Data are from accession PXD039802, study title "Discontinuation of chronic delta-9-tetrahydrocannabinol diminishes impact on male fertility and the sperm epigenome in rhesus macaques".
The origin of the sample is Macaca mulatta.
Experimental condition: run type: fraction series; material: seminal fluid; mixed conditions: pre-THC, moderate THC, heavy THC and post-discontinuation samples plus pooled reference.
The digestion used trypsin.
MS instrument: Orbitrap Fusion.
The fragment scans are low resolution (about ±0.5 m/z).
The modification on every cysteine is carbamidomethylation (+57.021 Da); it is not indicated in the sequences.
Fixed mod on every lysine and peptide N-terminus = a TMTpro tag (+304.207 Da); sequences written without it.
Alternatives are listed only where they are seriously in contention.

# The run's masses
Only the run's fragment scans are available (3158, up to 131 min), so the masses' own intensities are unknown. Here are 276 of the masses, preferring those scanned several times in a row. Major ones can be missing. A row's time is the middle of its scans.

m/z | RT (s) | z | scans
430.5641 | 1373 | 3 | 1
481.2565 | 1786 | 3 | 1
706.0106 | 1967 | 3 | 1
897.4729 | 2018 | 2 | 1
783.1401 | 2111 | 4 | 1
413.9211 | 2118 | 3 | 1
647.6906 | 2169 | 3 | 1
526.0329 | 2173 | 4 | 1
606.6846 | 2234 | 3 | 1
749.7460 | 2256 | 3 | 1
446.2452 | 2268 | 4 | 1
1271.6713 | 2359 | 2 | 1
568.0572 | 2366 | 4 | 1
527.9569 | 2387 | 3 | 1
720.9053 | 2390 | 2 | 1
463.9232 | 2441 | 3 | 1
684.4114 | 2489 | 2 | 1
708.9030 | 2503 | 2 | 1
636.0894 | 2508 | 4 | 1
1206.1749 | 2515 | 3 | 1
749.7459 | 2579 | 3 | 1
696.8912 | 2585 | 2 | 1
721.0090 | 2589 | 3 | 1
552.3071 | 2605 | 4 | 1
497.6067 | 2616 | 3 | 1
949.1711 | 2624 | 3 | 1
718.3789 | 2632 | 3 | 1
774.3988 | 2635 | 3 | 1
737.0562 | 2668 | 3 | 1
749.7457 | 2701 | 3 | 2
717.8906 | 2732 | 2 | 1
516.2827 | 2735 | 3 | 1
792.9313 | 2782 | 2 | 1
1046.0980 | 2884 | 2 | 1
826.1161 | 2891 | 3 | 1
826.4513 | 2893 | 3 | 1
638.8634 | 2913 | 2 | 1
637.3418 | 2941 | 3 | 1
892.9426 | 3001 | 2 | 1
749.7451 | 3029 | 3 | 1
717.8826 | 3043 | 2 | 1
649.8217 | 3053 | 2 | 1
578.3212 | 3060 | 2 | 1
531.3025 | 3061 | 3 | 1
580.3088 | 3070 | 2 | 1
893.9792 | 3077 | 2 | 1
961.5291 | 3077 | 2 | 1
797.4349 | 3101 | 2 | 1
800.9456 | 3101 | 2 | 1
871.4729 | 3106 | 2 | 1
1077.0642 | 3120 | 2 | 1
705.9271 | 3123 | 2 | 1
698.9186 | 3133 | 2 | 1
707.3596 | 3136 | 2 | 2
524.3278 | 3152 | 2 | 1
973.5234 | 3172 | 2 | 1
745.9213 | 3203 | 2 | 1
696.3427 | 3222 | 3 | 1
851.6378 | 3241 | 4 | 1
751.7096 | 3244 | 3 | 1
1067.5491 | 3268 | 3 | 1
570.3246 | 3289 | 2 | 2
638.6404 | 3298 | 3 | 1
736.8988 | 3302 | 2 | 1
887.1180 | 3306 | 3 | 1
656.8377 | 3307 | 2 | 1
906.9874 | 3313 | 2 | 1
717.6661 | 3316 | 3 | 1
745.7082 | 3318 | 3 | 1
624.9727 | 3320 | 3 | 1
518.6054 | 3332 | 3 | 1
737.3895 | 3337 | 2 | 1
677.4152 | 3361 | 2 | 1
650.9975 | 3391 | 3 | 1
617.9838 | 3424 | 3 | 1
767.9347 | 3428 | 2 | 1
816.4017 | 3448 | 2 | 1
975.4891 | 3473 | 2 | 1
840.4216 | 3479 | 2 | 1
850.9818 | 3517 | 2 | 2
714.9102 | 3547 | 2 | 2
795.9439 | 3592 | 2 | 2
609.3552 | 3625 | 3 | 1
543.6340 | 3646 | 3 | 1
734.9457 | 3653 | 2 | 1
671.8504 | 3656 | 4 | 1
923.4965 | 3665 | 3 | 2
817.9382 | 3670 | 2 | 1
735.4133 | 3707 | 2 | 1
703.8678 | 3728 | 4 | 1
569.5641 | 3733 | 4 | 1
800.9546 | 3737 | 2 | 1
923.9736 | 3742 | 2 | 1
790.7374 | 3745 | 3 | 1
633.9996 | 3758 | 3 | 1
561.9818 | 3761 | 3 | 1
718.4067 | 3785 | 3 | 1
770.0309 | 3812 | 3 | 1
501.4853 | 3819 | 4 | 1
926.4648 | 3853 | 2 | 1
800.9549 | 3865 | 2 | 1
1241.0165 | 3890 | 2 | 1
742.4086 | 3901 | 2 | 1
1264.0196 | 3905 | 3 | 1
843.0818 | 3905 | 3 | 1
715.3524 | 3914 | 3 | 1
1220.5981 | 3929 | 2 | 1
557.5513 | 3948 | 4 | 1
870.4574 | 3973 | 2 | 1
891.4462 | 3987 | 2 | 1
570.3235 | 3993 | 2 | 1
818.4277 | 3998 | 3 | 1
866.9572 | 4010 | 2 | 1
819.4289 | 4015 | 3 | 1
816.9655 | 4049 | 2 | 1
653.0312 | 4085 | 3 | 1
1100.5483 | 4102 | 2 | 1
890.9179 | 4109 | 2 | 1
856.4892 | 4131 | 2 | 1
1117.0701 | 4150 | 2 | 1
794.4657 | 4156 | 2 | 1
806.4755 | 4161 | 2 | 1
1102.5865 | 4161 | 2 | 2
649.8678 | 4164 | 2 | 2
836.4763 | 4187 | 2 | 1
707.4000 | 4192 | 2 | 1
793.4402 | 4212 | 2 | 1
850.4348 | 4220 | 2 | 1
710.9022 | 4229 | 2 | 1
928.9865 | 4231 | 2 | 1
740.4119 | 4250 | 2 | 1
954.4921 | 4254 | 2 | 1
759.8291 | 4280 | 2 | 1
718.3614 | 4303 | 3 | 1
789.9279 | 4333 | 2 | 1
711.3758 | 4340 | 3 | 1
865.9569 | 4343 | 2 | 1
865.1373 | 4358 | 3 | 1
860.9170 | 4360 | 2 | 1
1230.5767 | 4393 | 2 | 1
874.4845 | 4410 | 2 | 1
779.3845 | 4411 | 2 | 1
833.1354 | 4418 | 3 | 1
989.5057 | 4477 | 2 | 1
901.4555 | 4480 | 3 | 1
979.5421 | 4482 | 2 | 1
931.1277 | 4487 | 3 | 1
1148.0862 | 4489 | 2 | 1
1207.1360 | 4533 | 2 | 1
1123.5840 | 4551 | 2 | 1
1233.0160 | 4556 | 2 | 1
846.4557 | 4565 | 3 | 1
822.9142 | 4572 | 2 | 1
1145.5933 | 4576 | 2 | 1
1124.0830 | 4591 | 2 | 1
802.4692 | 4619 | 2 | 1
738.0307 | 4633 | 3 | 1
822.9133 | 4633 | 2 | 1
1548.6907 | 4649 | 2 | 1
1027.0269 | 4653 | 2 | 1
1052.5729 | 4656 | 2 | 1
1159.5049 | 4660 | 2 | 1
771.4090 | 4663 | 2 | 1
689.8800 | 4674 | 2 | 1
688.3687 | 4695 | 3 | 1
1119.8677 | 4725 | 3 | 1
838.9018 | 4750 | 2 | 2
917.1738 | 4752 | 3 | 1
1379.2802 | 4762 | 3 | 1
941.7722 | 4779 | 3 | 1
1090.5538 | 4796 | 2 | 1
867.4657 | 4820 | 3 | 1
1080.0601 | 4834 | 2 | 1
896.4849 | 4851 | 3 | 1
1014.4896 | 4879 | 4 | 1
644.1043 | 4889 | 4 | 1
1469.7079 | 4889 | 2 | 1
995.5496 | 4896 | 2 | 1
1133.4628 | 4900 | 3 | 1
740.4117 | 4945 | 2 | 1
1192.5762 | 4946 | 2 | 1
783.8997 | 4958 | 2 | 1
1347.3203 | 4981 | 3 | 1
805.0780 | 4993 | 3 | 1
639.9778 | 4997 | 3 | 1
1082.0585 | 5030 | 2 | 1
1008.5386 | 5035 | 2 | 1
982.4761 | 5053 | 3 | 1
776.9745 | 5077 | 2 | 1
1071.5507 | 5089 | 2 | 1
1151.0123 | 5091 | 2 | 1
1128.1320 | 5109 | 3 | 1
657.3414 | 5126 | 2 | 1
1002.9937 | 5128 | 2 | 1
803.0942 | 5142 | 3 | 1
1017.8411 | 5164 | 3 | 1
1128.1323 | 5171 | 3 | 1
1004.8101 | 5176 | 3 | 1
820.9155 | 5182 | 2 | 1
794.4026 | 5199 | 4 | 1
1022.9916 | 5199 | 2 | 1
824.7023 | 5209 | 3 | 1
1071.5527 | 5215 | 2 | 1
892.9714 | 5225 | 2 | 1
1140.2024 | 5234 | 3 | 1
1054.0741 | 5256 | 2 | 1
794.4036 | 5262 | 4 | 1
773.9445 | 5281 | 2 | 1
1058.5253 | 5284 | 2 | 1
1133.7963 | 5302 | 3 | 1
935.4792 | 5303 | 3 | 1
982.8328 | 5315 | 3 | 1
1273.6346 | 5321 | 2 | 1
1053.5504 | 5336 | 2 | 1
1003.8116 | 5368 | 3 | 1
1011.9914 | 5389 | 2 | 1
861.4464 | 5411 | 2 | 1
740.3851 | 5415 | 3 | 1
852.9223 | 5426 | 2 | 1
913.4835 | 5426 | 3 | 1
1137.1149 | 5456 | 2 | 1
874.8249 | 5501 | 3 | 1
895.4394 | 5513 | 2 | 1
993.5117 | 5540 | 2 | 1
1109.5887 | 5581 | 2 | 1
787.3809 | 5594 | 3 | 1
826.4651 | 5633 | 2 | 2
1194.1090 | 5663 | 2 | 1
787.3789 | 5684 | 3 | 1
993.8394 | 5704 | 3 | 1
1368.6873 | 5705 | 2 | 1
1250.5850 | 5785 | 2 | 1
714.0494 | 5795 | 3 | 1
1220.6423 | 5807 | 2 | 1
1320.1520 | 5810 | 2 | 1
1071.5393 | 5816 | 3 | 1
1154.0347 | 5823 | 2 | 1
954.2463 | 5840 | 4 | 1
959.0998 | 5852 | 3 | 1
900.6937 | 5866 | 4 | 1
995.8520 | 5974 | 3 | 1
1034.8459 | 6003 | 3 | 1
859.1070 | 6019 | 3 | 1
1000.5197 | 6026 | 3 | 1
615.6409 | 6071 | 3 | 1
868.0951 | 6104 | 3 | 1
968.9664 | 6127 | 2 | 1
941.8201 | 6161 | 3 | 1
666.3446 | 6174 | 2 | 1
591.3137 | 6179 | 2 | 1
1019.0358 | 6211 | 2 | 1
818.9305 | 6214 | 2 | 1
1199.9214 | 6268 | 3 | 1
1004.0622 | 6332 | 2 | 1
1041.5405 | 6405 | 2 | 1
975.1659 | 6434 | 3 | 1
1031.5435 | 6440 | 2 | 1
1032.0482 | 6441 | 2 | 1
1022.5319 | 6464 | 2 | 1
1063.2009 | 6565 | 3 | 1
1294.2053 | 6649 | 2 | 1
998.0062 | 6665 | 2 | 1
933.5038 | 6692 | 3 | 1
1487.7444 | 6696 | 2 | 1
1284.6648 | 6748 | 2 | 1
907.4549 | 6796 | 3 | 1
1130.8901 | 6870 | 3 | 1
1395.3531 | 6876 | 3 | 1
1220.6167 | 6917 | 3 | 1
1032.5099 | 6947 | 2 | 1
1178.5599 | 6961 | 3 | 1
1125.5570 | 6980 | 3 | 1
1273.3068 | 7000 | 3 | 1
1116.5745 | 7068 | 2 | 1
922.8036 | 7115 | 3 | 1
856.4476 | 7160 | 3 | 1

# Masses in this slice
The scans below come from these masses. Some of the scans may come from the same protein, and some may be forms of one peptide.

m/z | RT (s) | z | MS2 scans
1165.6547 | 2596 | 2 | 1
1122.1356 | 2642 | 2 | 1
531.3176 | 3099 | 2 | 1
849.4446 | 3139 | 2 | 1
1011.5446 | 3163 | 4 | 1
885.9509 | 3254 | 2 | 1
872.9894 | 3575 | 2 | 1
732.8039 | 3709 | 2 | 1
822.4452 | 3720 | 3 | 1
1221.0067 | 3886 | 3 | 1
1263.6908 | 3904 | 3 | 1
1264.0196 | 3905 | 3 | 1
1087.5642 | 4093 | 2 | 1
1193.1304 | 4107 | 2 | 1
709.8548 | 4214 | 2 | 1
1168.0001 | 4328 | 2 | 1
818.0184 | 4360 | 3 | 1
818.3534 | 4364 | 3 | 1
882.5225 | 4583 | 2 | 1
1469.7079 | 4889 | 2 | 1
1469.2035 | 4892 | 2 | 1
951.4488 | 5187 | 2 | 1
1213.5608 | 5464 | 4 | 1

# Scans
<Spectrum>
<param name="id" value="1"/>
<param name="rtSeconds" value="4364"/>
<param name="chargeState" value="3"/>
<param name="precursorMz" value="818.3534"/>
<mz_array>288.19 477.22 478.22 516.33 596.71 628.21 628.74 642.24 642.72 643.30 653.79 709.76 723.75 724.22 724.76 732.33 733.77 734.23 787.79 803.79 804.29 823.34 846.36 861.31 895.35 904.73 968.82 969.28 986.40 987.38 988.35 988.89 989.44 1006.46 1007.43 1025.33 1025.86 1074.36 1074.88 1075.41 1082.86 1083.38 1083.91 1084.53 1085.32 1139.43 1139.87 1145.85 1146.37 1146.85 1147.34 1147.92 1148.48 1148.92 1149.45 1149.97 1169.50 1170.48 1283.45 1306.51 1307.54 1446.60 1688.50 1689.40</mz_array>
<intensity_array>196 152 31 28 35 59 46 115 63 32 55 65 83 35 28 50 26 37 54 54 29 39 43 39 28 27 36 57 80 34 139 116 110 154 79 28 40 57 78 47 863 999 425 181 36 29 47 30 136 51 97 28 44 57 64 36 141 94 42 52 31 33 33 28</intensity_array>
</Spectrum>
Candidate sequences:
  GDWCYCHYCNSELDIR as its M+1 isotope (firm)
From: Epididymal protein 13 (EDDM13, A0A5F8A9R4)
Fragment matches: 288.19: y2; 477.22: b2; 478.22: b2 M+1; 516.33: y4; 642.24: b7²⁺; 653.79: y10²⁺; 723.75: b8²⁺; 732.33: y6; 733.77: y11²⁺; 803.79: b9²⁺; 823.34: b4; 846.36: y7; 968.82: b12²⁺; 986.40: b5; 987.38: b5 M+1; 988.35: y14²⁺; 1006.46: y8; 1007.43: y8 M+1; 1025.33: b13²⁺; 1083.38: b14²⁺; 1139.43: b15²⁺; 1146.37: b6; 1169.50: y9; 1170.48: y9 M+1; 1283.45: b7; 1306.51: y10; 1307.54: y10 M+1; 1446.60: b8

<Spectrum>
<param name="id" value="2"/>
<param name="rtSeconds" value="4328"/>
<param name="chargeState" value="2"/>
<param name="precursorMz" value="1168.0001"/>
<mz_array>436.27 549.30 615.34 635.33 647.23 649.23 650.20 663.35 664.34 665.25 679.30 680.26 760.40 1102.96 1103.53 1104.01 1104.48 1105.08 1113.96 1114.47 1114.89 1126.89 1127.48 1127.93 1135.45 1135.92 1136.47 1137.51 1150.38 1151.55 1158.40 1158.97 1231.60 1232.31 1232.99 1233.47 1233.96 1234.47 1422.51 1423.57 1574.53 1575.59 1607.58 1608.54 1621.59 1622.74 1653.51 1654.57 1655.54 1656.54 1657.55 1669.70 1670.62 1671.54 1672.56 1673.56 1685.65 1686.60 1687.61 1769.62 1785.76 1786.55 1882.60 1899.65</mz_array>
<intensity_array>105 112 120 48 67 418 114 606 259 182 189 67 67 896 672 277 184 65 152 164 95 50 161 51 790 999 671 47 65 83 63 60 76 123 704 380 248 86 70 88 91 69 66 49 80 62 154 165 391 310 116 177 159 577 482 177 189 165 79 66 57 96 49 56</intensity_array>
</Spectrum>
Candidate sequences: unknown

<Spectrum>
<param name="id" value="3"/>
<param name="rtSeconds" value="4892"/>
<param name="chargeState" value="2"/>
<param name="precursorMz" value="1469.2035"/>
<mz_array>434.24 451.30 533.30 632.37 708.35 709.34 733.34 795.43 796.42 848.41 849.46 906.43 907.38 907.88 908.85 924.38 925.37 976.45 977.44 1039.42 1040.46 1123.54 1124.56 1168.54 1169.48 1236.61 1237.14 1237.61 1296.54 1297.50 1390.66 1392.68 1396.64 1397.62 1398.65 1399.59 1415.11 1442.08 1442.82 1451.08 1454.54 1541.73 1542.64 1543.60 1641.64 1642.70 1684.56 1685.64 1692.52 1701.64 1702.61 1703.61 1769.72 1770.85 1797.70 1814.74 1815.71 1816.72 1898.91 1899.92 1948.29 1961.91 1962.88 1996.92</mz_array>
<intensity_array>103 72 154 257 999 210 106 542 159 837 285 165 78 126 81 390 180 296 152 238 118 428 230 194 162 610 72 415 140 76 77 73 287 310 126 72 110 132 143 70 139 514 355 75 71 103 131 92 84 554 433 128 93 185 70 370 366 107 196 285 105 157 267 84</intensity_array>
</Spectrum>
Candidate sequences:
  EVVTDQFLCSGTQEDESPCK (firm)
From: Complement C2 (C2, F6YJW2)
Fragment matches: 434.24: b1; 451.30: y1; 533.30: b2; 632.37: b3; 708.35: y3; 709.34: y3 M+1; 733.34: b4; 795.43: y4; 796.42: y4 M+1; 848.41: b5; 849.46: b5 M+1; 906.43: y5-H2O; 907.88: y13²⁺; 924.38: y5; 925.37: y5 M+1; 976.45: b6; 977.44: b6 M+1; 1039.42: y6; 1040.46: y6 M+1; 1123.54: b7; 1124.56: b7 M+1; 1168.54: y7; 1169.48: y7 M+1; 1236.61: b8; 1296.54: y8; 1297.50: y8 M+1; 1396.64: b9; 1397.62: y9; 1398.65: y9 M+1; 1454.54: y10; 1541.73: y11; 1542.64: y11 M+1; 1641.64: b12; 1701.64: y12; 1702.61: y12 M+1; 1769.72: b13; 1797.70: y13-NH3; 1814.74: y13; 1815.71: y13 M+1; 1898.91: b14; 1899.92: b14 M+1; 1961.91: y14; 1996.92: b15-NH3

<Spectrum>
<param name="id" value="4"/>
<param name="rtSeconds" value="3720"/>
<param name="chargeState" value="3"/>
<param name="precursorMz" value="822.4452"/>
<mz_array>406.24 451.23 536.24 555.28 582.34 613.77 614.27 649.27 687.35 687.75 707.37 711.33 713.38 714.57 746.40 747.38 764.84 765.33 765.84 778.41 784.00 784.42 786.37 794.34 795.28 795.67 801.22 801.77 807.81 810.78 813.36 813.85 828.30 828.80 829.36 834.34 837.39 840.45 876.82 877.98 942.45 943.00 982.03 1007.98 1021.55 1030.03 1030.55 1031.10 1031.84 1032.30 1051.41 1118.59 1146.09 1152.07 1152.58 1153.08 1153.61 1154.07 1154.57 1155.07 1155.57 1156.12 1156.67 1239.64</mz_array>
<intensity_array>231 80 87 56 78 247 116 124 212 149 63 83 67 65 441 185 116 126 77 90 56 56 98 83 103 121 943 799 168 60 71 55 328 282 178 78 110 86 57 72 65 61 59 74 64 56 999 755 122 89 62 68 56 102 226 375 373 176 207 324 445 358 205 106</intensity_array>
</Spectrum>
Candidate sequences:
  TPPLVSPQDRTEEEMK (firm)
From: Epididymal protein 13 (EDDM13, A0A5F8A9R4)
Fragment matches: 406.24: b1; 451.23: y1; 613.77: y7²⁺; 687.75: y15³⁺; 711.33: y3; 713.38: b4; 784.00: y10²⁺; 813.36: b12²⁺; 840.45: y4; 876.82: y12²⁺; 877.98: b13²⁺; 942.45: b14²⁺; 982.03: y14²⁺; 1007.98: b15²⁺; 1021.55: y15-H2O²⁺; 1030.55: y15²⁺; 1239.64: b9

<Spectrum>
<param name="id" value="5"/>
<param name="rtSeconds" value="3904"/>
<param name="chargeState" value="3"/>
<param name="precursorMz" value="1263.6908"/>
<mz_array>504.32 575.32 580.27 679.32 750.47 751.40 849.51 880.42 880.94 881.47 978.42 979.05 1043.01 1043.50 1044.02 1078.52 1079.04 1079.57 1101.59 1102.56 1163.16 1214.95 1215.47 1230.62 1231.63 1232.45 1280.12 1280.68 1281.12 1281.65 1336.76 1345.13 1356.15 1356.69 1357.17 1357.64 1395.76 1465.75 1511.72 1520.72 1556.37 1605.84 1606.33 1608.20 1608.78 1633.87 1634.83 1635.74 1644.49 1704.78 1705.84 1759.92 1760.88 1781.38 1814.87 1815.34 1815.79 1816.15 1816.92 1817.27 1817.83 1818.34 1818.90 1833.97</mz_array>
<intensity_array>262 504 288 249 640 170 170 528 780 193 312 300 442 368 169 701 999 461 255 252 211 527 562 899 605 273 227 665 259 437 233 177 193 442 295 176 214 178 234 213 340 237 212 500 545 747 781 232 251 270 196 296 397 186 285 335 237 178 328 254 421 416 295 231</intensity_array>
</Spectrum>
Candidate sequences:
  AQAPAASAEEPKPVEAPAANSDQTVAVKE (firm)
From: Brain abundant membrane attached signal protein 1 (BASP1, H9ERL9)
Fragment matches: 504.32: b2; 575.32: b3; 580.27: y2; 679.32: y3; 750.47: y4; 751.40: y4 M+1; 849.51: y5; 880.42: b12²⁺; 978.42: b14²⁺; 1043.01: b15²⁺; 1079.04: b16²⁺; 1101.59: b9; 1214.95: b28³⁺; 1230.62: b10; 1231.63: b10 M+1; 1280.12: y19²⁺; 1280.68: y9; 1345.13: y20²⁺; 1356.69: b22²⁺; 1465.75: y11; 1520.72: b25²⁺; 1605.84: b27²⁺; 1608.20: y26²⁺; 1633.87: y13; 1634.83: y13 M+1; 1704.78: y14; 1705.84: y14 M+1; 1759.92: b12; 1760.88: b12 M+1; 1833.97: y15

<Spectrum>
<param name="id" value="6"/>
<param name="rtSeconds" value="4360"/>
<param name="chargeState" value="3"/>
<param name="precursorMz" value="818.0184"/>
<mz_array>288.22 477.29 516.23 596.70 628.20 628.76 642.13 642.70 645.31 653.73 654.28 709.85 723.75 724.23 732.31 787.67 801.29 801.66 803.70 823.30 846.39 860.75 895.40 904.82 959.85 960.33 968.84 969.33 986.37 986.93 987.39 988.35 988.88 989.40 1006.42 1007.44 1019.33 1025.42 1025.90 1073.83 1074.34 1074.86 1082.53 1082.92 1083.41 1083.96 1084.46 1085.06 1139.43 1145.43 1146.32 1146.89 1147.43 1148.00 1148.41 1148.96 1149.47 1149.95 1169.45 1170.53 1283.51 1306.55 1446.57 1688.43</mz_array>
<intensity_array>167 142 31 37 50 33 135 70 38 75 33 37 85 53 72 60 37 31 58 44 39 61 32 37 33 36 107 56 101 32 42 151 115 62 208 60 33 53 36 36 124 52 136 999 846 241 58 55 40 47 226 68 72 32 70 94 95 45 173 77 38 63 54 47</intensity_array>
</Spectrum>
Candidate sequences:
  GDWCYCHYCNSELDIR (firm)
From: Epididymal protein 13 (EDDM13, A0A5F8A9R4)
Fragment matches: 288.22: y2; 477.29: b2; 516.23: y4; 628.20: y5-NH3; 642.13: b7²⁺; 653.73: y10²⁺; 723.75: b8²⁺; 732.31: y6; 803.70: b9²⁺; 823.30: b4; 846.39: y7; 860.75: b10²⁺; 959.85: b12-H2O²⁺; 968.84: b12²⁺; 986.37: b5; 988.88: y14²⁺; 1006.42: y8; 1007.44: y8 M+1; 1025.42: b13²⁺; 1073.83: b14-H2O²⁺; 1082.92: b14²⁺; 1139.43: b15²⁺; 1146.32: b6; 1169.45: y9; 1170.53: y9 M+1; 1283.51: b7; 1306.55: y10; 1446.57: b8

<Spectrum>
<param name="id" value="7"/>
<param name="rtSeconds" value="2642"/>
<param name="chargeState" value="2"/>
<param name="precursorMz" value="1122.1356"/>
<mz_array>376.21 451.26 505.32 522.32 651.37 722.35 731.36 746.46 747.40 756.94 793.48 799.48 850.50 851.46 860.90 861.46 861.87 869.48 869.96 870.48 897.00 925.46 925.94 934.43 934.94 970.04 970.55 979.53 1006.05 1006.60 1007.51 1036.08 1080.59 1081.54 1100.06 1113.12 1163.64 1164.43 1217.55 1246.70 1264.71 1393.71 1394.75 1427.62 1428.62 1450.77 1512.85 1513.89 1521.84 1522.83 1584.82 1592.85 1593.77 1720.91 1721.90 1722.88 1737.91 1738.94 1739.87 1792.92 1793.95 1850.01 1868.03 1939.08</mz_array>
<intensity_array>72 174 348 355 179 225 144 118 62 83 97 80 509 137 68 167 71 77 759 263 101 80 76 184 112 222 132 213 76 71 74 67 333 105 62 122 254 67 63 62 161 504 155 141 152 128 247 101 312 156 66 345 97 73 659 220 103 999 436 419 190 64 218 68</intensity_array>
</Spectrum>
Candidate sequences:
  AEPEKTEGAAEAK (firm)
From: Brain abundant membrane attached signal protein 1 (BASP1, H9ERL9)
Fragment matches: 376.21: b1; 451.26: y1; 505.32: b2; 522.32: y2; 651.37: y3; 722.35: y4; 731.36: b4; 756.94: y9²⁺; 793.48: y5; 850.50: y6; 851.46: y6 M+1; 869.96: y11²⁺; 897.00: b12²⁺; 925.46: y12-H2O²⁺; 934.43: y12²⁺; 979.53: y7; 1080.59: y8; 1081.54: y8 M+1; 1113.12: precursor-H2O²⁺; 1163.64: b5; 1246.70: b6-H2O; 1264.71: b6; 1393.71: b7; 1394.75: b7 M+1; 1450.77: b8; 1512.85: y9; 1513.89: y9 M+1; 1521.84: b9; 1522.83: b9 M+1; 1592.85: b10; 1593.77: b10 M+1; 1720.91: y11-H2O; 1721.90: b11; 1722.88: b11 M+1; 1738.94: y11; 1739.87: y11 M+1; 1792.92: b12; 1793.95: b12 M+1; 1850.01: y12-H2O; 1868.03: y12

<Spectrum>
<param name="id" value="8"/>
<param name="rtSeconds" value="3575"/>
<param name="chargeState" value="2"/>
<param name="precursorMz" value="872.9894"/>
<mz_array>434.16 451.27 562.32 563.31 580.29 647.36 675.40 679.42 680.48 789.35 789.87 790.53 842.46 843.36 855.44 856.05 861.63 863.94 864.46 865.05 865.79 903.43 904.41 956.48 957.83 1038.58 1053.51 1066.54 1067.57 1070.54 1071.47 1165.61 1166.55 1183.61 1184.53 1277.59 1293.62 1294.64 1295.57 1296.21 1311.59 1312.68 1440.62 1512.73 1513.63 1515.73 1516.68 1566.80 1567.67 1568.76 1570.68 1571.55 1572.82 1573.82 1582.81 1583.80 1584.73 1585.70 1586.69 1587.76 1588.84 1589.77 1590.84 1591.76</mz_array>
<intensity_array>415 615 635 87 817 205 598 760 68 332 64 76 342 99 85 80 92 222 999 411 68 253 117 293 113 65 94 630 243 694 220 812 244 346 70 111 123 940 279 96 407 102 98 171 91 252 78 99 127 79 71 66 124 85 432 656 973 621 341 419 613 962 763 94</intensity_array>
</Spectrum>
Candidate sequences:
  EQINNYVEK (firm)
From: Alpha-1-antitrypsin (LOC701220, A0A5F8ANV5)
Fragment matches: 434.16: b1; 451.27: y1; 562.32: b2; 580.29: y2; 647.36: a3; 675.40: b3; 679.42: y3; 680.48: y3 M+1; 789.35: b4; 842.46: y4; 843.36: y4 M+1; 863.94: precursor-H2O²⁺; 903.43: b5; 904.41: b5 M+1; 956.48: y5; 1038.58: a6; 1053.51: y6-NH3; 1066.54: b6; 1067.57: b6 M+1; 1070.54: y6; 1071.47: y6 M+1; 1165.61: b7; 1166.55: b7 M+1; 1183.61: y7; 1184.53: y7 M+1; 1277.59: b8-NH3; 1293.62: y8-H2O; 1294.64: b8; 1295.57: b8 M+1; 1311.59: y8; 1312.68: y8 M+1

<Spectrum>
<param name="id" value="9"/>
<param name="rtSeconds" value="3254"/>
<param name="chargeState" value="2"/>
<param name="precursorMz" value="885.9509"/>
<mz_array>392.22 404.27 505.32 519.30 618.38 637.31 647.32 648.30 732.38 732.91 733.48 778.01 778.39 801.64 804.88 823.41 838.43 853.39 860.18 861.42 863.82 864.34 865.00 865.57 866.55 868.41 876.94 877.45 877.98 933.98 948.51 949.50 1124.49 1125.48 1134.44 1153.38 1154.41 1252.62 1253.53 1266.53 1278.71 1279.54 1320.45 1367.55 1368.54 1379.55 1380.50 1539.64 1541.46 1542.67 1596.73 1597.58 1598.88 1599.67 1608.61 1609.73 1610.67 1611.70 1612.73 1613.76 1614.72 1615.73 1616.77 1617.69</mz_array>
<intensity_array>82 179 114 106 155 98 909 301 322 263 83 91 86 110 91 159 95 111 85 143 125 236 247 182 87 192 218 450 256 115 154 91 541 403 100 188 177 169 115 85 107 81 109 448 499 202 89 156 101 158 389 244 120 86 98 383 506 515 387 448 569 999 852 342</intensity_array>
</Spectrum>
Candidate sequences:
  STGSWSTLQTQDR (firm)
From: Complement C2 (C2, F6YJW2)
Fragment matches: 392.22: b1; 519.30: y4; 637.31: b4; 647.32: y5; 648.30: y5 M+1; 823.41: b5; 861.42: y7; 876.94: precursor-H2O²⁺; 948.51: y8; 949.50: y8 M+1; 1124.49: b8; 1125.48: b8 M+1; 1134.44: y9; 1252.62: b9; 1253.53: b9 M+1; 1278.71: y11; 1279.54: y11 M+1; 1379.55: y12; 1380.50: y12 M+1; 1596.73: b12; 1597.58: b12 M+1

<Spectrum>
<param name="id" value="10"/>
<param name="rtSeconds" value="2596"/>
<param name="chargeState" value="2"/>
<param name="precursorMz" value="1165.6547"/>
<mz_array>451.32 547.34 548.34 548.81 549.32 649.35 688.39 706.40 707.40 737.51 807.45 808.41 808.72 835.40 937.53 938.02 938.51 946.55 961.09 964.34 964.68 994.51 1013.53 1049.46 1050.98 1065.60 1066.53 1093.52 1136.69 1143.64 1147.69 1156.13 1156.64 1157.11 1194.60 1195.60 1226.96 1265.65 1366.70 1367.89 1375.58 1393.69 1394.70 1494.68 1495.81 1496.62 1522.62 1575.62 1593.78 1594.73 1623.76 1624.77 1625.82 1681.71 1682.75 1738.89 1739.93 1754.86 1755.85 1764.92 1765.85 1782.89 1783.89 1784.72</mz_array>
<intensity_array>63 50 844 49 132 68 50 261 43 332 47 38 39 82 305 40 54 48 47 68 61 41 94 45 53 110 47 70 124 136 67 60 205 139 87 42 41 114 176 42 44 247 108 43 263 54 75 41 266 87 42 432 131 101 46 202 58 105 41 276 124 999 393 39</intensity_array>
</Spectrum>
Candidate sequences:
  KAEGAATEEEGTPK (firm)
From: Brain abundant membrane attached signal protein 1 (BASP1, H9ERL9)
Fragment matches: 451.32: y1; 547.34: y7²⁺; 548.34: y2; 649.35: y3; 706.40: y4; 707.40: y4 M+1; 737.51: b1; 835.40: y5; 937.53: b3; 946.55: y6-H2O; 964.68: y6; 994.51: b4; 1065.60: b5; 1066.53: b5 M+1; 1093.52: y7; 1136.69: b6; 1156.64: precursor-H2O²⁺; 1194.60: y8; 1195.60: y8 M+1; 1265.65: y9; 1366.70: b8; 1367.89: b8 M+1; 1375.58: y11-H2O; 1393.69: y11; 1394.70: y11 M+1; 1495.81: b9; 1496.62: b9 M+1; 1522.62: y12; 1593.78: y13; 1594.73: y13 M+1; 1624.77: b10; 1625.82: b10 M+1; 1681.71: b11; 1682.75: b11 M+1; 1754.86: a12; 1764.92: b12-H2O; 1782.89: b12; 1783.89: b12 M+1

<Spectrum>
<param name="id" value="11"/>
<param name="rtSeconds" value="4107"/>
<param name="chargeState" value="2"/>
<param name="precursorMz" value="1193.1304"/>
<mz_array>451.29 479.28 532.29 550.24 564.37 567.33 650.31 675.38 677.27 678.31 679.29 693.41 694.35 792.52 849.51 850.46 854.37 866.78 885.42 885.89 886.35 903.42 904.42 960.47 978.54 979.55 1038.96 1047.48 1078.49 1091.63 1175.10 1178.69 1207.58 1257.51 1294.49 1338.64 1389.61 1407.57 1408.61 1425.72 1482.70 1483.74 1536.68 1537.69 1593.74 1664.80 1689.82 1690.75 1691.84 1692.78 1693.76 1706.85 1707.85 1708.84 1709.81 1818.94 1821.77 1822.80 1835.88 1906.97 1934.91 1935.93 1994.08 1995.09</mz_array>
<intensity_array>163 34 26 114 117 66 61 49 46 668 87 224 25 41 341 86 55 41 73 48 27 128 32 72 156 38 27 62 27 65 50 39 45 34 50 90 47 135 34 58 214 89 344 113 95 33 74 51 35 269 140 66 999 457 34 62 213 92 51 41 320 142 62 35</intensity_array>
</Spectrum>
Candidate sequences:
  SSAQPQGSCSLEGVEIK (firm)
From: Complement C2 (C2, F6YJW2)
Fragment matches: 451.29: y1 or a2; 479.28: b2; 532.29: b3-H2O; 550.24: b3; 564.37: y2; 650.31: a4; 675.38: y3-H2O; 678.31: b4; 679.29: b4 M+1; 693.41: y3; 694.35: y3 M+1; 792.52: y4; 849.51: y5; 850.46: y5 M+1; 854.37: y13²⁺; 885.42: b6-H2O; 903.42: b6; 904.42: b6 M+1; 960.47: b7; 978.54: y6; 979.55: y6 M+1; 1047.48: b8; 1091.63: y7; 1178.69: y8; 1207.58: b9; 1294.49: b10; 1338.64: y9; 1389.61: b11-H2O; 1407.57: b11; 1425.72: y10; 1482.70: y11; 1483.74: y11 M+1; 1536.68: b12; 1537.69: b12 M+1; 1593.74: b13; 1664.80: a14; 1689.82: y13-H2O; 1692.78: b14; 1693.76: b14 M+1; 1707.85: y13; 1708.84: y13 M+1; 1818.94: y14-NH3; 1821.77: b15; 1822.80: b15 M+1; 1835.88: y14; 1906.97: y15; 1934.91: b16; 1935.93: b16 M+1; 1994.08: y16; 1995.09: y16 M+1

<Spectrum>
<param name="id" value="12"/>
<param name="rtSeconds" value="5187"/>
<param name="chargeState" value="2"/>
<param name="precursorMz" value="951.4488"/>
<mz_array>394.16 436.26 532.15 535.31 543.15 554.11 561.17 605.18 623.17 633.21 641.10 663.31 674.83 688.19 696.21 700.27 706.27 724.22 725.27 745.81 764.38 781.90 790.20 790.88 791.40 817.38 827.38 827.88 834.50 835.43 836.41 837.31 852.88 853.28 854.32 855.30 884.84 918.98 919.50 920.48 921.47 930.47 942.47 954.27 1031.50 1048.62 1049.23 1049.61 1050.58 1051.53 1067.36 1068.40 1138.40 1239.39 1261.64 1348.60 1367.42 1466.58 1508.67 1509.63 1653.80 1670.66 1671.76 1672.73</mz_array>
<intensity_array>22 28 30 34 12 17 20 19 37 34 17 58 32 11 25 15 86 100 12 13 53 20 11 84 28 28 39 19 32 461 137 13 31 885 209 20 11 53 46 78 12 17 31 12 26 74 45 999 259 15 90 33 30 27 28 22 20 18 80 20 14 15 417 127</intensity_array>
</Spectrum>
Candidate sequences:
  MVQTALTPDSCYPD (firm)
From: Joining chain of multimeric IgA and IgM (JCHAIN, A0A5F7ZI29)
Fragment matches: 394.16: y3; 436.26: b1; 535.31: b2; 554.11: y4; 623.17: y5-H2O; 663.31: b3; 764.38: b4; 817.38: b5-H2O; 835.43: b5; 836.41: b5 M+1; 853.28: y7; 854.32: y7 M+1; 920.48: a6; 930.47: b6-H2O; 942.47: precursor-H2O²⁺; 1031.50: b7-H2O; 1049.61: b7; 1050.58: b7 M+1; 1067.36: y9; 1068.40: y9 M+1; 1138.40: y10; 1239.39: y11; 1261.64: b9; 1348.60: b10; 1508.67: b11; 1509.63: b11 M+1; 1671.76: b12; 1672.73: b12 M+1

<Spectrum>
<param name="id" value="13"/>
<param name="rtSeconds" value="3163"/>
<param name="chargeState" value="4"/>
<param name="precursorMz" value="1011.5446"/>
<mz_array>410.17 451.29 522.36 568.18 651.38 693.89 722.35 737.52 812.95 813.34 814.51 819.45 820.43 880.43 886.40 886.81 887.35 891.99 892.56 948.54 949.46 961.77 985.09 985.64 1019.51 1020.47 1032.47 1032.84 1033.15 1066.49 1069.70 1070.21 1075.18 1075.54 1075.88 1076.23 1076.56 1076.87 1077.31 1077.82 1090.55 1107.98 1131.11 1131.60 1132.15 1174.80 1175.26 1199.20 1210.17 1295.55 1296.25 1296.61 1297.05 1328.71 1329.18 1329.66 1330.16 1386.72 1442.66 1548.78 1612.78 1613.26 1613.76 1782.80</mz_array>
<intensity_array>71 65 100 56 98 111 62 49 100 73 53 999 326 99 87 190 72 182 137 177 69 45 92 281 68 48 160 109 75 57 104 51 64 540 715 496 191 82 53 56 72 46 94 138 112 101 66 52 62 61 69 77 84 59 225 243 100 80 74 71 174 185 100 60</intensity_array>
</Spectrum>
Relative to scan 10, the neutral mass is about 1712.85 Da heavier. The peaks in common include scan 10's b1, b12 and y1.
Candidate sequences:
  KAEGAATEEEGTPKESEPQAAAEPAEAK (firm)
From: Brain abundant membrane attached signal protein 1 (BASP1, H9ERL9)
Fragment matches: 410.17: y5²⁺; 451.29: y1; 522.36: y2; 651.38: y3; 693.89: y11²⁺; 722.35: y4; 737.52: b1; 812.95: b10²⁺; 819.45: y5; 820.43: y5 M+1; 886.81: b17³⁺; 891.99: b12²⁺; 948.54: y6; 949.46: y6 M+1; 985.64: b20³⁺; 1019.51: y7; 1020.47: y7 M+1; 1032.84: b22³⁺; 1075.88: b23³⁺; 1090.55: y8; 1131.11: y16²⁺; 1174.80: b26³⁺; 1210.17: y18²⁺; 1329.66: b17²⁺; 1386.72: y11; 1613.26: b23²⁺; 1782.80: b12

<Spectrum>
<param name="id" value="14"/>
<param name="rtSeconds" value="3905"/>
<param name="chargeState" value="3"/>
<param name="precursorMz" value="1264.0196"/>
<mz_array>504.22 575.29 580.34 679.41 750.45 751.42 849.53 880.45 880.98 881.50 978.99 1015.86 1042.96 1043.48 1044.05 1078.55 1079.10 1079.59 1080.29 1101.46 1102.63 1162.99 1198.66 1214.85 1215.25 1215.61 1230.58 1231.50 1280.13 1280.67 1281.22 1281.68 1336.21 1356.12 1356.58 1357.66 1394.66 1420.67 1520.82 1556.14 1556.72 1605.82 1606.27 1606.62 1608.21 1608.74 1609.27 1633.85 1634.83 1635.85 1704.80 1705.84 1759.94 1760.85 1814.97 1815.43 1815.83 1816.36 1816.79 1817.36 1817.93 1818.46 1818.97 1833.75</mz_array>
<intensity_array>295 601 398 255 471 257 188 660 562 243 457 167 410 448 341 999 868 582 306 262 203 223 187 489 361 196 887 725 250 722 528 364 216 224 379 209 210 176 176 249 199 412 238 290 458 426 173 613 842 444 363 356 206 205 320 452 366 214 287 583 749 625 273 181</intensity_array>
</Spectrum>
Candidate sequences:
  AQ[Deamidated]APAASAEEPKPVEAPAANSDQTVAVKE (tentative)
  AQAPAASAEEPKPVEAPAANSDQ[Deamidated]TVAVKE (speculative)
  AQAPAASAEEPKPVEAPAANSDQTVAVKE as its M+1 isotope (speculative)
Either deamidation, or the instrument picked a heavier isotope.
From: Brain abundant membrane attached signal protein 1 (BASP1, H9ERL9)
Fragment matches (best match): 580.34: y2; 679.41: y3; 750.45: y4; 751.42: y4 M+1; 849.53: y5; 880.98: b12²⁺; 978.99: b14²⁺; 1015.86: y17²⁺; 1043.48: b15²⁺; 1078.55: y7; 1079.10: b16²⁺; 1162.99: b18²⁺; 1198.66: b19²⁺; 1215.25: b28³⁺; 1280.13: y19²⁺; 1280.67: y9; 1336.21: y20-NH3²⁺ or y20-H2O²⁺; 1356.58: b22²⁺; 1394.66: y10; 1420.67: b23²⁺; 1520.82: b25²⁺; 1556.14: b26²⁺; 1605.82: b27²⁺; 1608.21: y26²⁺; 1633.85: y13; 1704.80: y14; 1705.84: y14 M+1

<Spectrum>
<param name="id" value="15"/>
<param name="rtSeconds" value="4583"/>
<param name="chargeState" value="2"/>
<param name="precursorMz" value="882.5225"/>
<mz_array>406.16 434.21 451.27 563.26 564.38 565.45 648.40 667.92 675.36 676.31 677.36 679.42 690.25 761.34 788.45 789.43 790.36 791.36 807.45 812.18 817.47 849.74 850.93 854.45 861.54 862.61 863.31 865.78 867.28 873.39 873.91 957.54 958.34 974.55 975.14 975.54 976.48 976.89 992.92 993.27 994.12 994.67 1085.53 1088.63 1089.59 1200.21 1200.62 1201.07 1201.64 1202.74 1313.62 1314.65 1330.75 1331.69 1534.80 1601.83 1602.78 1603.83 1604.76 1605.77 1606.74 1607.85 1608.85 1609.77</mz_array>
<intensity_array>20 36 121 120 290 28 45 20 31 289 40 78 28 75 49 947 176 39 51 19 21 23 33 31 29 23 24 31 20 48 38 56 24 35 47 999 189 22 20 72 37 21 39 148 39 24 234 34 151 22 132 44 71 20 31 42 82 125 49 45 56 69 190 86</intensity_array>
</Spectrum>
Candidate sequences:
  EELLPAQDIK (firm)
From: Complement C2 (C2, F6YJW2)
Fragment matches: 406.16: a1; 451.27: y1; 563.26: b2; 564.38: y2; 565.45: y2 M+1; 648.40: a3; 676.31: b3; 677.36: b3 M+1; 679.42: y3; 761.34: a4; 789.43: b4; 790.36: b4 M+1; 807.45: y4; 861.54: y5-NH3; 975.54: y6; 976.48: y6 M+1; 1085.53: b7; 1088.63: y7; 1089.59: y7 M+1; 1200.62: b8; 1313.62: b9; 1314.65: b9 M+1; 1330.75: y9; 1331.69: y9 M+1

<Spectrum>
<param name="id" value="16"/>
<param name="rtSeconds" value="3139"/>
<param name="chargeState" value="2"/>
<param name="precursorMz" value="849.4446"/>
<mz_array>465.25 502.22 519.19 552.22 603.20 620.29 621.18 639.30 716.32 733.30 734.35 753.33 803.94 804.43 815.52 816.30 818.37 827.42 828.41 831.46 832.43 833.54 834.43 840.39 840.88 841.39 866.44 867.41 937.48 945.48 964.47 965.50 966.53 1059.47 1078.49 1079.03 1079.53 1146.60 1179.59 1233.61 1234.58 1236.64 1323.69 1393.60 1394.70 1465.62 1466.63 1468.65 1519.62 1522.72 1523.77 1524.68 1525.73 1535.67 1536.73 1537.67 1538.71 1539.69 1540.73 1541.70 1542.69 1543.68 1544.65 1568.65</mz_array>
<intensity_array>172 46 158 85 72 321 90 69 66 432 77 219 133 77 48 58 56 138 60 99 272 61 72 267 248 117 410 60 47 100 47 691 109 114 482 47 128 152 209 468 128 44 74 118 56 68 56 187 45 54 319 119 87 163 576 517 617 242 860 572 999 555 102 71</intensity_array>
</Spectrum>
Candidate sequences:
  CSSNLVLTGSAER (firm)
From: Complement C2 (C2, F6YJW2)
Fragment matches: 465.25: b1; 502.22: y5-NH3; 519.19: y5; 552.22: b2; 603.20: y6-NH3; 620.29: y6; 639.30: b3; 716.32: y7-NH3; 733.30: y7; 734.35: y7 M+1; 753.33: b4; 815.52: y8-NH3; 832.43: y8; 833.54: y8 M+1; 840.39: precursor-H2O²⁺; 866.44: b5; 867.41: b5 M+1; 937.48: a6; 945.48: y9; 965.50: b6; 966.53: b6 M+1; 1059.47: y10; 1078.49: b7; 1146.60: y11; 1179.59: b8; 1233.61: y12; 1234.58: y12 M+1; 1236.64: b9; 1323.69: b10; 1394.70: b11; 1523.77: b12; 1524.68: b12 M+1

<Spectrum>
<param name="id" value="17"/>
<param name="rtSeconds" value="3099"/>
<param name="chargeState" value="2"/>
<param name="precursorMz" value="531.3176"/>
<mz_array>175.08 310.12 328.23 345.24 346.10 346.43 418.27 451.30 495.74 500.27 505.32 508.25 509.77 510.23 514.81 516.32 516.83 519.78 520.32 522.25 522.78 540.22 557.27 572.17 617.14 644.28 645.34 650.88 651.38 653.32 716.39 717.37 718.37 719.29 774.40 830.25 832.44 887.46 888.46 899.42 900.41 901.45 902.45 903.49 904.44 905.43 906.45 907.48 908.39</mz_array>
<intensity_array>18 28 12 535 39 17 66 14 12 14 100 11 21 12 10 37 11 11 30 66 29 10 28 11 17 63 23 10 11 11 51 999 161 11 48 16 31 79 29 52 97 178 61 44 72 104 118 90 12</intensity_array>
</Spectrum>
Candidate sequences:
  LSPDGLR (firm)
From: Epididymal protein 13 (EDDM13, A0A5F8A9R4)
Fragment matches: 175.08: y1; 345.24: y3; 418.27: b1; 505.32: b2; 522.25: precursor-H2O²⁺; 557.27: y5; 644.28: y6; 645.34: y6 M+1; 717.37: b4; 718.37: b4 M+1; 774.40: b5; 887.46: b6; 888.46: b6 M+1

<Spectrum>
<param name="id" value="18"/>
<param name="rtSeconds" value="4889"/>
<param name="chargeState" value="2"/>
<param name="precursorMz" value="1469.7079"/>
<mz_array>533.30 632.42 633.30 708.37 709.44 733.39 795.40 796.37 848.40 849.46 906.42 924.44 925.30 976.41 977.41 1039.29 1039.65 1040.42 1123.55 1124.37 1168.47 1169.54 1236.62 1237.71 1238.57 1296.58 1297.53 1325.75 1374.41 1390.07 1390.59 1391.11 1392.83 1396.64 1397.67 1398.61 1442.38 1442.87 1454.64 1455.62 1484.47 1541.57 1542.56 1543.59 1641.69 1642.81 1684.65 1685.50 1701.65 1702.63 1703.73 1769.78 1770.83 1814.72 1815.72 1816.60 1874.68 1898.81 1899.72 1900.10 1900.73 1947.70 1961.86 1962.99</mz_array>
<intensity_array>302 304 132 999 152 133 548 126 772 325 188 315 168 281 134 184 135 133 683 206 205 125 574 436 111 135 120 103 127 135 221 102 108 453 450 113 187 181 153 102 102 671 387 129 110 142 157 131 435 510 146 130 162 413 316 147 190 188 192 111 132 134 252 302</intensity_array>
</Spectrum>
Candidate sequences:
  EVVTDQFLCSGTQEDESPCK as its M+1 isotope (good)
From: Complement C2 (C2, F6YJW2)
Fragment matches: 533.30: b2; 632.42: b3; 633.30: b3 M+1; 708.37: y3; 709.44: y3 M+1; 733.39: b4; 795.40: y4; 796.37: y4 M+1; 848.40: b5; 849.46: b5 M+1; 906.42: y5-H2O; 924.44: y5; 925.30: y5 M+1; 976.41: b6; 977.41: b6 M+1; 1039.65: y6; 1123.55: b7; 1124.37: b7 M+1; 1168.47: y7; 1169.54: y7 M+1; 1236.62: b8; 1237.71: b8 M+1; 1296.58: y8; 1297.53: y8 M+1; 1396.64: b9; 1454.64: y10; 1455.62: y10 M+1; 1541.57: y11; 1542.56: y11 M+1; 1641.69: b12; 1684.65: y12-NH3; 1685.50: y12-NH3 M+1; 1701.65: y12; 1702.63: y12 M+1; 1769.78: b13; 1770.83: b13 M+1; 1814.72: y13; 1815.72: y13 M+1; 1898.81: b14; 1899.72: b14 M+1; 1961.86: y14; 1962.99: y14 M+1

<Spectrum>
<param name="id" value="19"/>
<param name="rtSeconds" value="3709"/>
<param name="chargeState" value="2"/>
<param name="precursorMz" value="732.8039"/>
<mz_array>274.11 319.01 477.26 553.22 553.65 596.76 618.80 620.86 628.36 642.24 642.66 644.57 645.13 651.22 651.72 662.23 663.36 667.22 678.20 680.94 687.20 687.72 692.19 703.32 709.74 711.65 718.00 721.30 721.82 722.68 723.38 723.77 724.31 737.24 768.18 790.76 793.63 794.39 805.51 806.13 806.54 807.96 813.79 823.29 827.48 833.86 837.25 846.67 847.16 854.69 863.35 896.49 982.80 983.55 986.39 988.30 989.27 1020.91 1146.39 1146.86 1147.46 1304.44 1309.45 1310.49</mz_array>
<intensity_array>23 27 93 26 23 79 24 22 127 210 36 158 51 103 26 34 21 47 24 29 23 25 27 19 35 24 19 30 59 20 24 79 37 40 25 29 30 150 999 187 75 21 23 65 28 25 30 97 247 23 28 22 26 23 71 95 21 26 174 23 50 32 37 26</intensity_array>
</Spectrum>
Compared with scan 6, this peptide measures about 987.44 Da lighter. Recurring here: scan 6's b2, b4, b5 and b6. Shifted by that mass: that scan's y10 to 319.01 (y2 here).
Candidate sequences:
  GDWCYCHY (good)
From: Epididymal protein 13 (EDDM13, A0A5F8A9R4)
Fragment matches: 319.01: y2; 477.26: b2; 642.24: y4; 723.77: precursor-H2O²⁺; 805.51: b4-H2O; 823.29: b4; 986.39: b5; 988.30: y6; 989.27: y6 M+1; 1146.39: b6

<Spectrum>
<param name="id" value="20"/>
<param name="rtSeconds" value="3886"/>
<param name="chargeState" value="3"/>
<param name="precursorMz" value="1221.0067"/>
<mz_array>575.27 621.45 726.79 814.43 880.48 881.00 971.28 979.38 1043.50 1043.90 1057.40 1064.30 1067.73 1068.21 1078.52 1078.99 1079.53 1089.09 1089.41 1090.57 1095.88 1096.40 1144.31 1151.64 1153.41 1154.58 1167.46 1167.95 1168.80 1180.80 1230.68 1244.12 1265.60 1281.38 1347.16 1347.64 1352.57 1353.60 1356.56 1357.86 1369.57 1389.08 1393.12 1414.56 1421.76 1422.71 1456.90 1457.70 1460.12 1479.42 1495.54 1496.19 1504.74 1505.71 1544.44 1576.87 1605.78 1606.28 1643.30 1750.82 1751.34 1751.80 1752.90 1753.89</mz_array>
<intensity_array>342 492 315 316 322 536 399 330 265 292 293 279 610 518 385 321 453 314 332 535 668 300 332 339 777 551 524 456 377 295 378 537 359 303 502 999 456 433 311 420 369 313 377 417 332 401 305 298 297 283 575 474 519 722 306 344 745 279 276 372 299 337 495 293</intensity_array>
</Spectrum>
Candidate sequences:
  AQAPAASAEEPKPVEAPAANSDQTVAVK as its M+1 isotope (good)
  AQAPAASAEEPKPVEAPAAN[Deamidated]SDQTVAVK (speculative)
Either deamidation, or the instrument picked a heavier isotope.
From: Brain abundant membrane attached signal protein 1 (BASP1, H9ERL9)
Fragment matches (best match): 575.27: b3; 621.45: y3; 814.43: b6; 880.48: b12²⁺; 1043.50: b15²⁺; 1078.52: b16²⁺; 1095.88: y27³⁺; 1151.64: y8; 1167.46: y17²⁺; 1230.68: b10; 1265.60: y9; 1356.56: b22²⁺; 1504.74: y12; 1605.78: b27²⁺; 1643.30: y27²⁺

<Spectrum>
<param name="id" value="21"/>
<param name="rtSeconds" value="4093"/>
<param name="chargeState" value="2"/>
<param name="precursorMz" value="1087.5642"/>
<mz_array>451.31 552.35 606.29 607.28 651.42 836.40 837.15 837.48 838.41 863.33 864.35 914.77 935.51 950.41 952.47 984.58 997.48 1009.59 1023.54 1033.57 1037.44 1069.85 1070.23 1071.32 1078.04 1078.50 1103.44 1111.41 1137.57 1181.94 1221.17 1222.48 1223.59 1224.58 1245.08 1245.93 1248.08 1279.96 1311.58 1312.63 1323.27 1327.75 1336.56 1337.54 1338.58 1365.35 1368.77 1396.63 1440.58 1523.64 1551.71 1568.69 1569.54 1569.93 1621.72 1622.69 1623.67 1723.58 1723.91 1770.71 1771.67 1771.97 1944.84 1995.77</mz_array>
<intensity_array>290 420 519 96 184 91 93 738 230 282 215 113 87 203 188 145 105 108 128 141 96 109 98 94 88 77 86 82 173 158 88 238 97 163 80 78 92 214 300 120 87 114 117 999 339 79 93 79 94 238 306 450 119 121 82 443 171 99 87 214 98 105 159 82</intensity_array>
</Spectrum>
Candidate sequences:
  VSDQESSNADWVTK (firm)
From: Complement C2 (C2, F6YJW2)
Fragment matches: 451.31: y1; 552.35: y2; 606.29: b3; 607.28: b3 M+1; 651.42: y3; 837.48: y4; 838.41: y4 M+1; 863.33: b5; 935.51: y5-NH3; 950.41: b6; 952.47: y5; 1023.54: y6; 1037.44: b7; 1078.50: precursor-H2O²⁺; 1137.57: y7; 1222.48: b9; 1223.59: b9 M+1; 1224.58: y8; 1311.58: y9; 1312.63: y9 M+1; 1337.54: b10; 1338.58: b10 M+1; 1440.58: y10; 1523.64: b11; 1551.71: y11-NH3; 1568.69: y11; 1569.54: y11 M+1; 1622.69: b12; 1623.67: b12 M+1; 1770.71: y13; 1771.67: y13 M+1

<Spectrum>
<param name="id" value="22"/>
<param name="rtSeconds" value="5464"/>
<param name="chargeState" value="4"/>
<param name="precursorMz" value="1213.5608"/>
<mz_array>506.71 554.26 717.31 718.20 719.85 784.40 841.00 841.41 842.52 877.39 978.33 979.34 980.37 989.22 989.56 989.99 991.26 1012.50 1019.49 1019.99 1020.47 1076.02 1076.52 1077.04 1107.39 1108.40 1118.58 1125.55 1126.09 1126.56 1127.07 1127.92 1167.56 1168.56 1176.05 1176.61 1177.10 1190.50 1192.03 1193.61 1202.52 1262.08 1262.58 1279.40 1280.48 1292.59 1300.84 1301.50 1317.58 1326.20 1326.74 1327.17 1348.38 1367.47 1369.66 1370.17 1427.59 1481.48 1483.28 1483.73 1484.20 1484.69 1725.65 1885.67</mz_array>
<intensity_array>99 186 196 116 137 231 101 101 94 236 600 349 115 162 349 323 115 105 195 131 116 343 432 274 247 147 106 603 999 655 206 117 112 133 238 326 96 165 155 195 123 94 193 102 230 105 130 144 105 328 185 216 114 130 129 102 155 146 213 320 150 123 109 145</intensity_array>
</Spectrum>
Candidate sequences:
  KCDPTEVELDNQIVTATQSNICDEDSATETCYTYDR as its M+1 isotope (fair)
  KCDPTEVELDNQIVTATQ[Deamidated]SNICDEDSATETCYTYDR (speculative)
  KCDPTEVELDNQIVTATQSN[Deamidated]ICDEDSATETCYTYDR (speculative)
From: Joining chain of multimeric IgA and IgM (JCHAIN, A0A5F7ZI29), if the peptide is right
Fragment matches (best match): 506.71: b3²⁺; 554.26: y4; 717.31: y5; 718.20: y5 M+1; 719.85: b7²⁺; 784.40: b8²⁺; 841.00: b9²⁺; 877.39: y6; 978.33: y7; 979.34: y7 M+1; 1012.50: b3; 1019.49: b12²⁺; 1076.52: b13²⁺; 1107.39: y8; 1108.40: y8 M+1; 1126.09: b14²⁺; 1176.61: b15²⁺; 1190.50: y9-H2O; 1193.61: b5-NH3; 1262.08: b17²⁺; 1279.40: y10; 1301.50: y22²⁺; 1326.20: b18²⁺; 1369.66: b19²⁺; 1481.48: y12; 1483.73: b21²⁺; 1725.65: y14; 1885.67: y15

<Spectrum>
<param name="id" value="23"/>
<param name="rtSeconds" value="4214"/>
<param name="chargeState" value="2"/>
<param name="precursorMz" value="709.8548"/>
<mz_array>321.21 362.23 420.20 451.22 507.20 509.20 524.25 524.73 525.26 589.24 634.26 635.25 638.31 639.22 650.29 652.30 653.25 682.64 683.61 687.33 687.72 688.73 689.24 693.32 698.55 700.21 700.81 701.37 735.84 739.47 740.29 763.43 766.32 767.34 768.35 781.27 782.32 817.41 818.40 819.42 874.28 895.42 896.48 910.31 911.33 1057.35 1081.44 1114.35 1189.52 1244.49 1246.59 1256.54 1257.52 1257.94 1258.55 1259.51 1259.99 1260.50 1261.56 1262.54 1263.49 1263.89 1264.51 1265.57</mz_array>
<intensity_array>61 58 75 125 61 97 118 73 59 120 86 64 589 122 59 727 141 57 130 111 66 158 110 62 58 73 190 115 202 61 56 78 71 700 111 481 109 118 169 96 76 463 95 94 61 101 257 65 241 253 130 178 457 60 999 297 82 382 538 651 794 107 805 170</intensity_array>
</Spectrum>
Candidate sequences:
  GFEEQWYR (firm)
From: Beta-glucuronidase (GUSB, H9YYQ3)
Fragment matches: 321.21: y2-NH3; 362.23: b1; 507.20: y3-NH3; 509.20: b2; 524.25: y3; 634.26: y4-H2O; 638.31: b3; 639.22: b3 M+1; 652.30: y4; 653.25: y4 M+1; 700.81: precursor-H2O²⁺; 763.43: y5-H2O; 767.34: b4; 768.35: b4 M+1; 781.27: y5; 782.32: y5 M+1; 895.42: b5; 896.48: b5 M+1; 910.31: y6; 911.33: y6 M+1; 1057.35: y7; 1081.44: b6; 1244.49: b7

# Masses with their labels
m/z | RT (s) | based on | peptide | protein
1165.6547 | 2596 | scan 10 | KAEGAATEEEGTPK | BASP1
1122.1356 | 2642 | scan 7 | AEPEKTEGAAEAK | BASP1
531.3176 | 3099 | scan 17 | LSPDGLR | EDDM13
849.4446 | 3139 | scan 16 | CSSNLVLTGSAER | Complement C2 (F6YJW2)
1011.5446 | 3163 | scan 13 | KAEGAATEEEGTPKESEPQAAAEPAEAK | BASP1
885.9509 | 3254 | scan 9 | STGSWSTLQTQDR | Complement C2 (F6YJW2)
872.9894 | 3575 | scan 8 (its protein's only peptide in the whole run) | EQINNYVEK | Alpha-1-antitrypsin (A0A5F8ANV5) (rests on one peptide)
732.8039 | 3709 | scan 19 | GDWCYCHY | EDDM13
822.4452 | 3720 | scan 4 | TPPLVSPQDRTEEEMK | EDDM13
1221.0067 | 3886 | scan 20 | AQAPAASAEEPKPVEAPAANSDQTVAVK as its M+1 isotope | BASP1
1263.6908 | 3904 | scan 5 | AQAPAASAEEPKPVEAPAANSDQTVAVKE | BASP1
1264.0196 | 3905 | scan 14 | AQ[Deamidated]APAASAEEPKPVEAPAANSDQTVAVKE (uncertain) | BASP1
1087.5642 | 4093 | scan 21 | VSDQESSNADWVTK | Complement C2 (F6YJW2)
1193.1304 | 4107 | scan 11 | SSAQPQGSCSLEGVEIK | Complement C2 (F6YJW2)
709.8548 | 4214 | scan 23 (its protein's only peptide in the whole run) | GFEEQWYR | GUSB (rests on one peptide)
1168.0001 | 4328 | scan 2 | unknown | -
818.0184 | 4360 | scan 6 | GDWCYCHYCNSELDIR | EDDM13
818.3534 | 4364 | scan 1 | GDWCYCHYCNSELDIR as its M+1 isotope | EDDM13
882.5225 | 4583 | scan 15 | EELLPAQDIK | Complement C2 (F6YJW2)
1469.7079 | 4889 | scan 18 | EVVTDQFLCSGTQEDESPCK as its M+1 isotope | Complement C2 (F6YJW2)
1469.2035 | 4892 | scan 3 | EVVTDQFLCSGTQEDESPCK | Complement C2 (F6YJW2)
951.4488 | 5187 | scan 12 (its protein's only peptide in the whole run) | MVQTALTPDSCYPD | JCHAIN (rests on one peptide)
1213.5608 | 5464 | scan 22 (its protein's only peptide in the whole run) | KCDPTEVELDNQIVTATQSNICDEDSATETCYTYDR as its M+1 isotope (uncertain) | JCHAIN, if the peptide is right (rests on one peptide)

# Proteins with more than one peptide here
- Scans 1, 4, 6, 17 and 19: 4 peptides of Epididymal protein 13 (EDDM13, A0A5F8A9R4). These scans cover residues 48-54, 62-77 and 139-154 of its 161 residues.
- Scans 3, 9, 11, 15, 16, 18 and 21: 6 peptides of Complement C2 (C2, F6YJW2). These scans cover residues 115-127, 504-523, 531-547, 580-592, 826-839 and 1121-1130 of its 1265 residues.
- Scans 5, 7, 10, 13, 14 and 20: 5 peptides of Brain abundant membrane attached signal protein 1 (BASP1, H9ERL9). These scans cover residues 25-52, 85-97 and 199-227 of its 227 residues.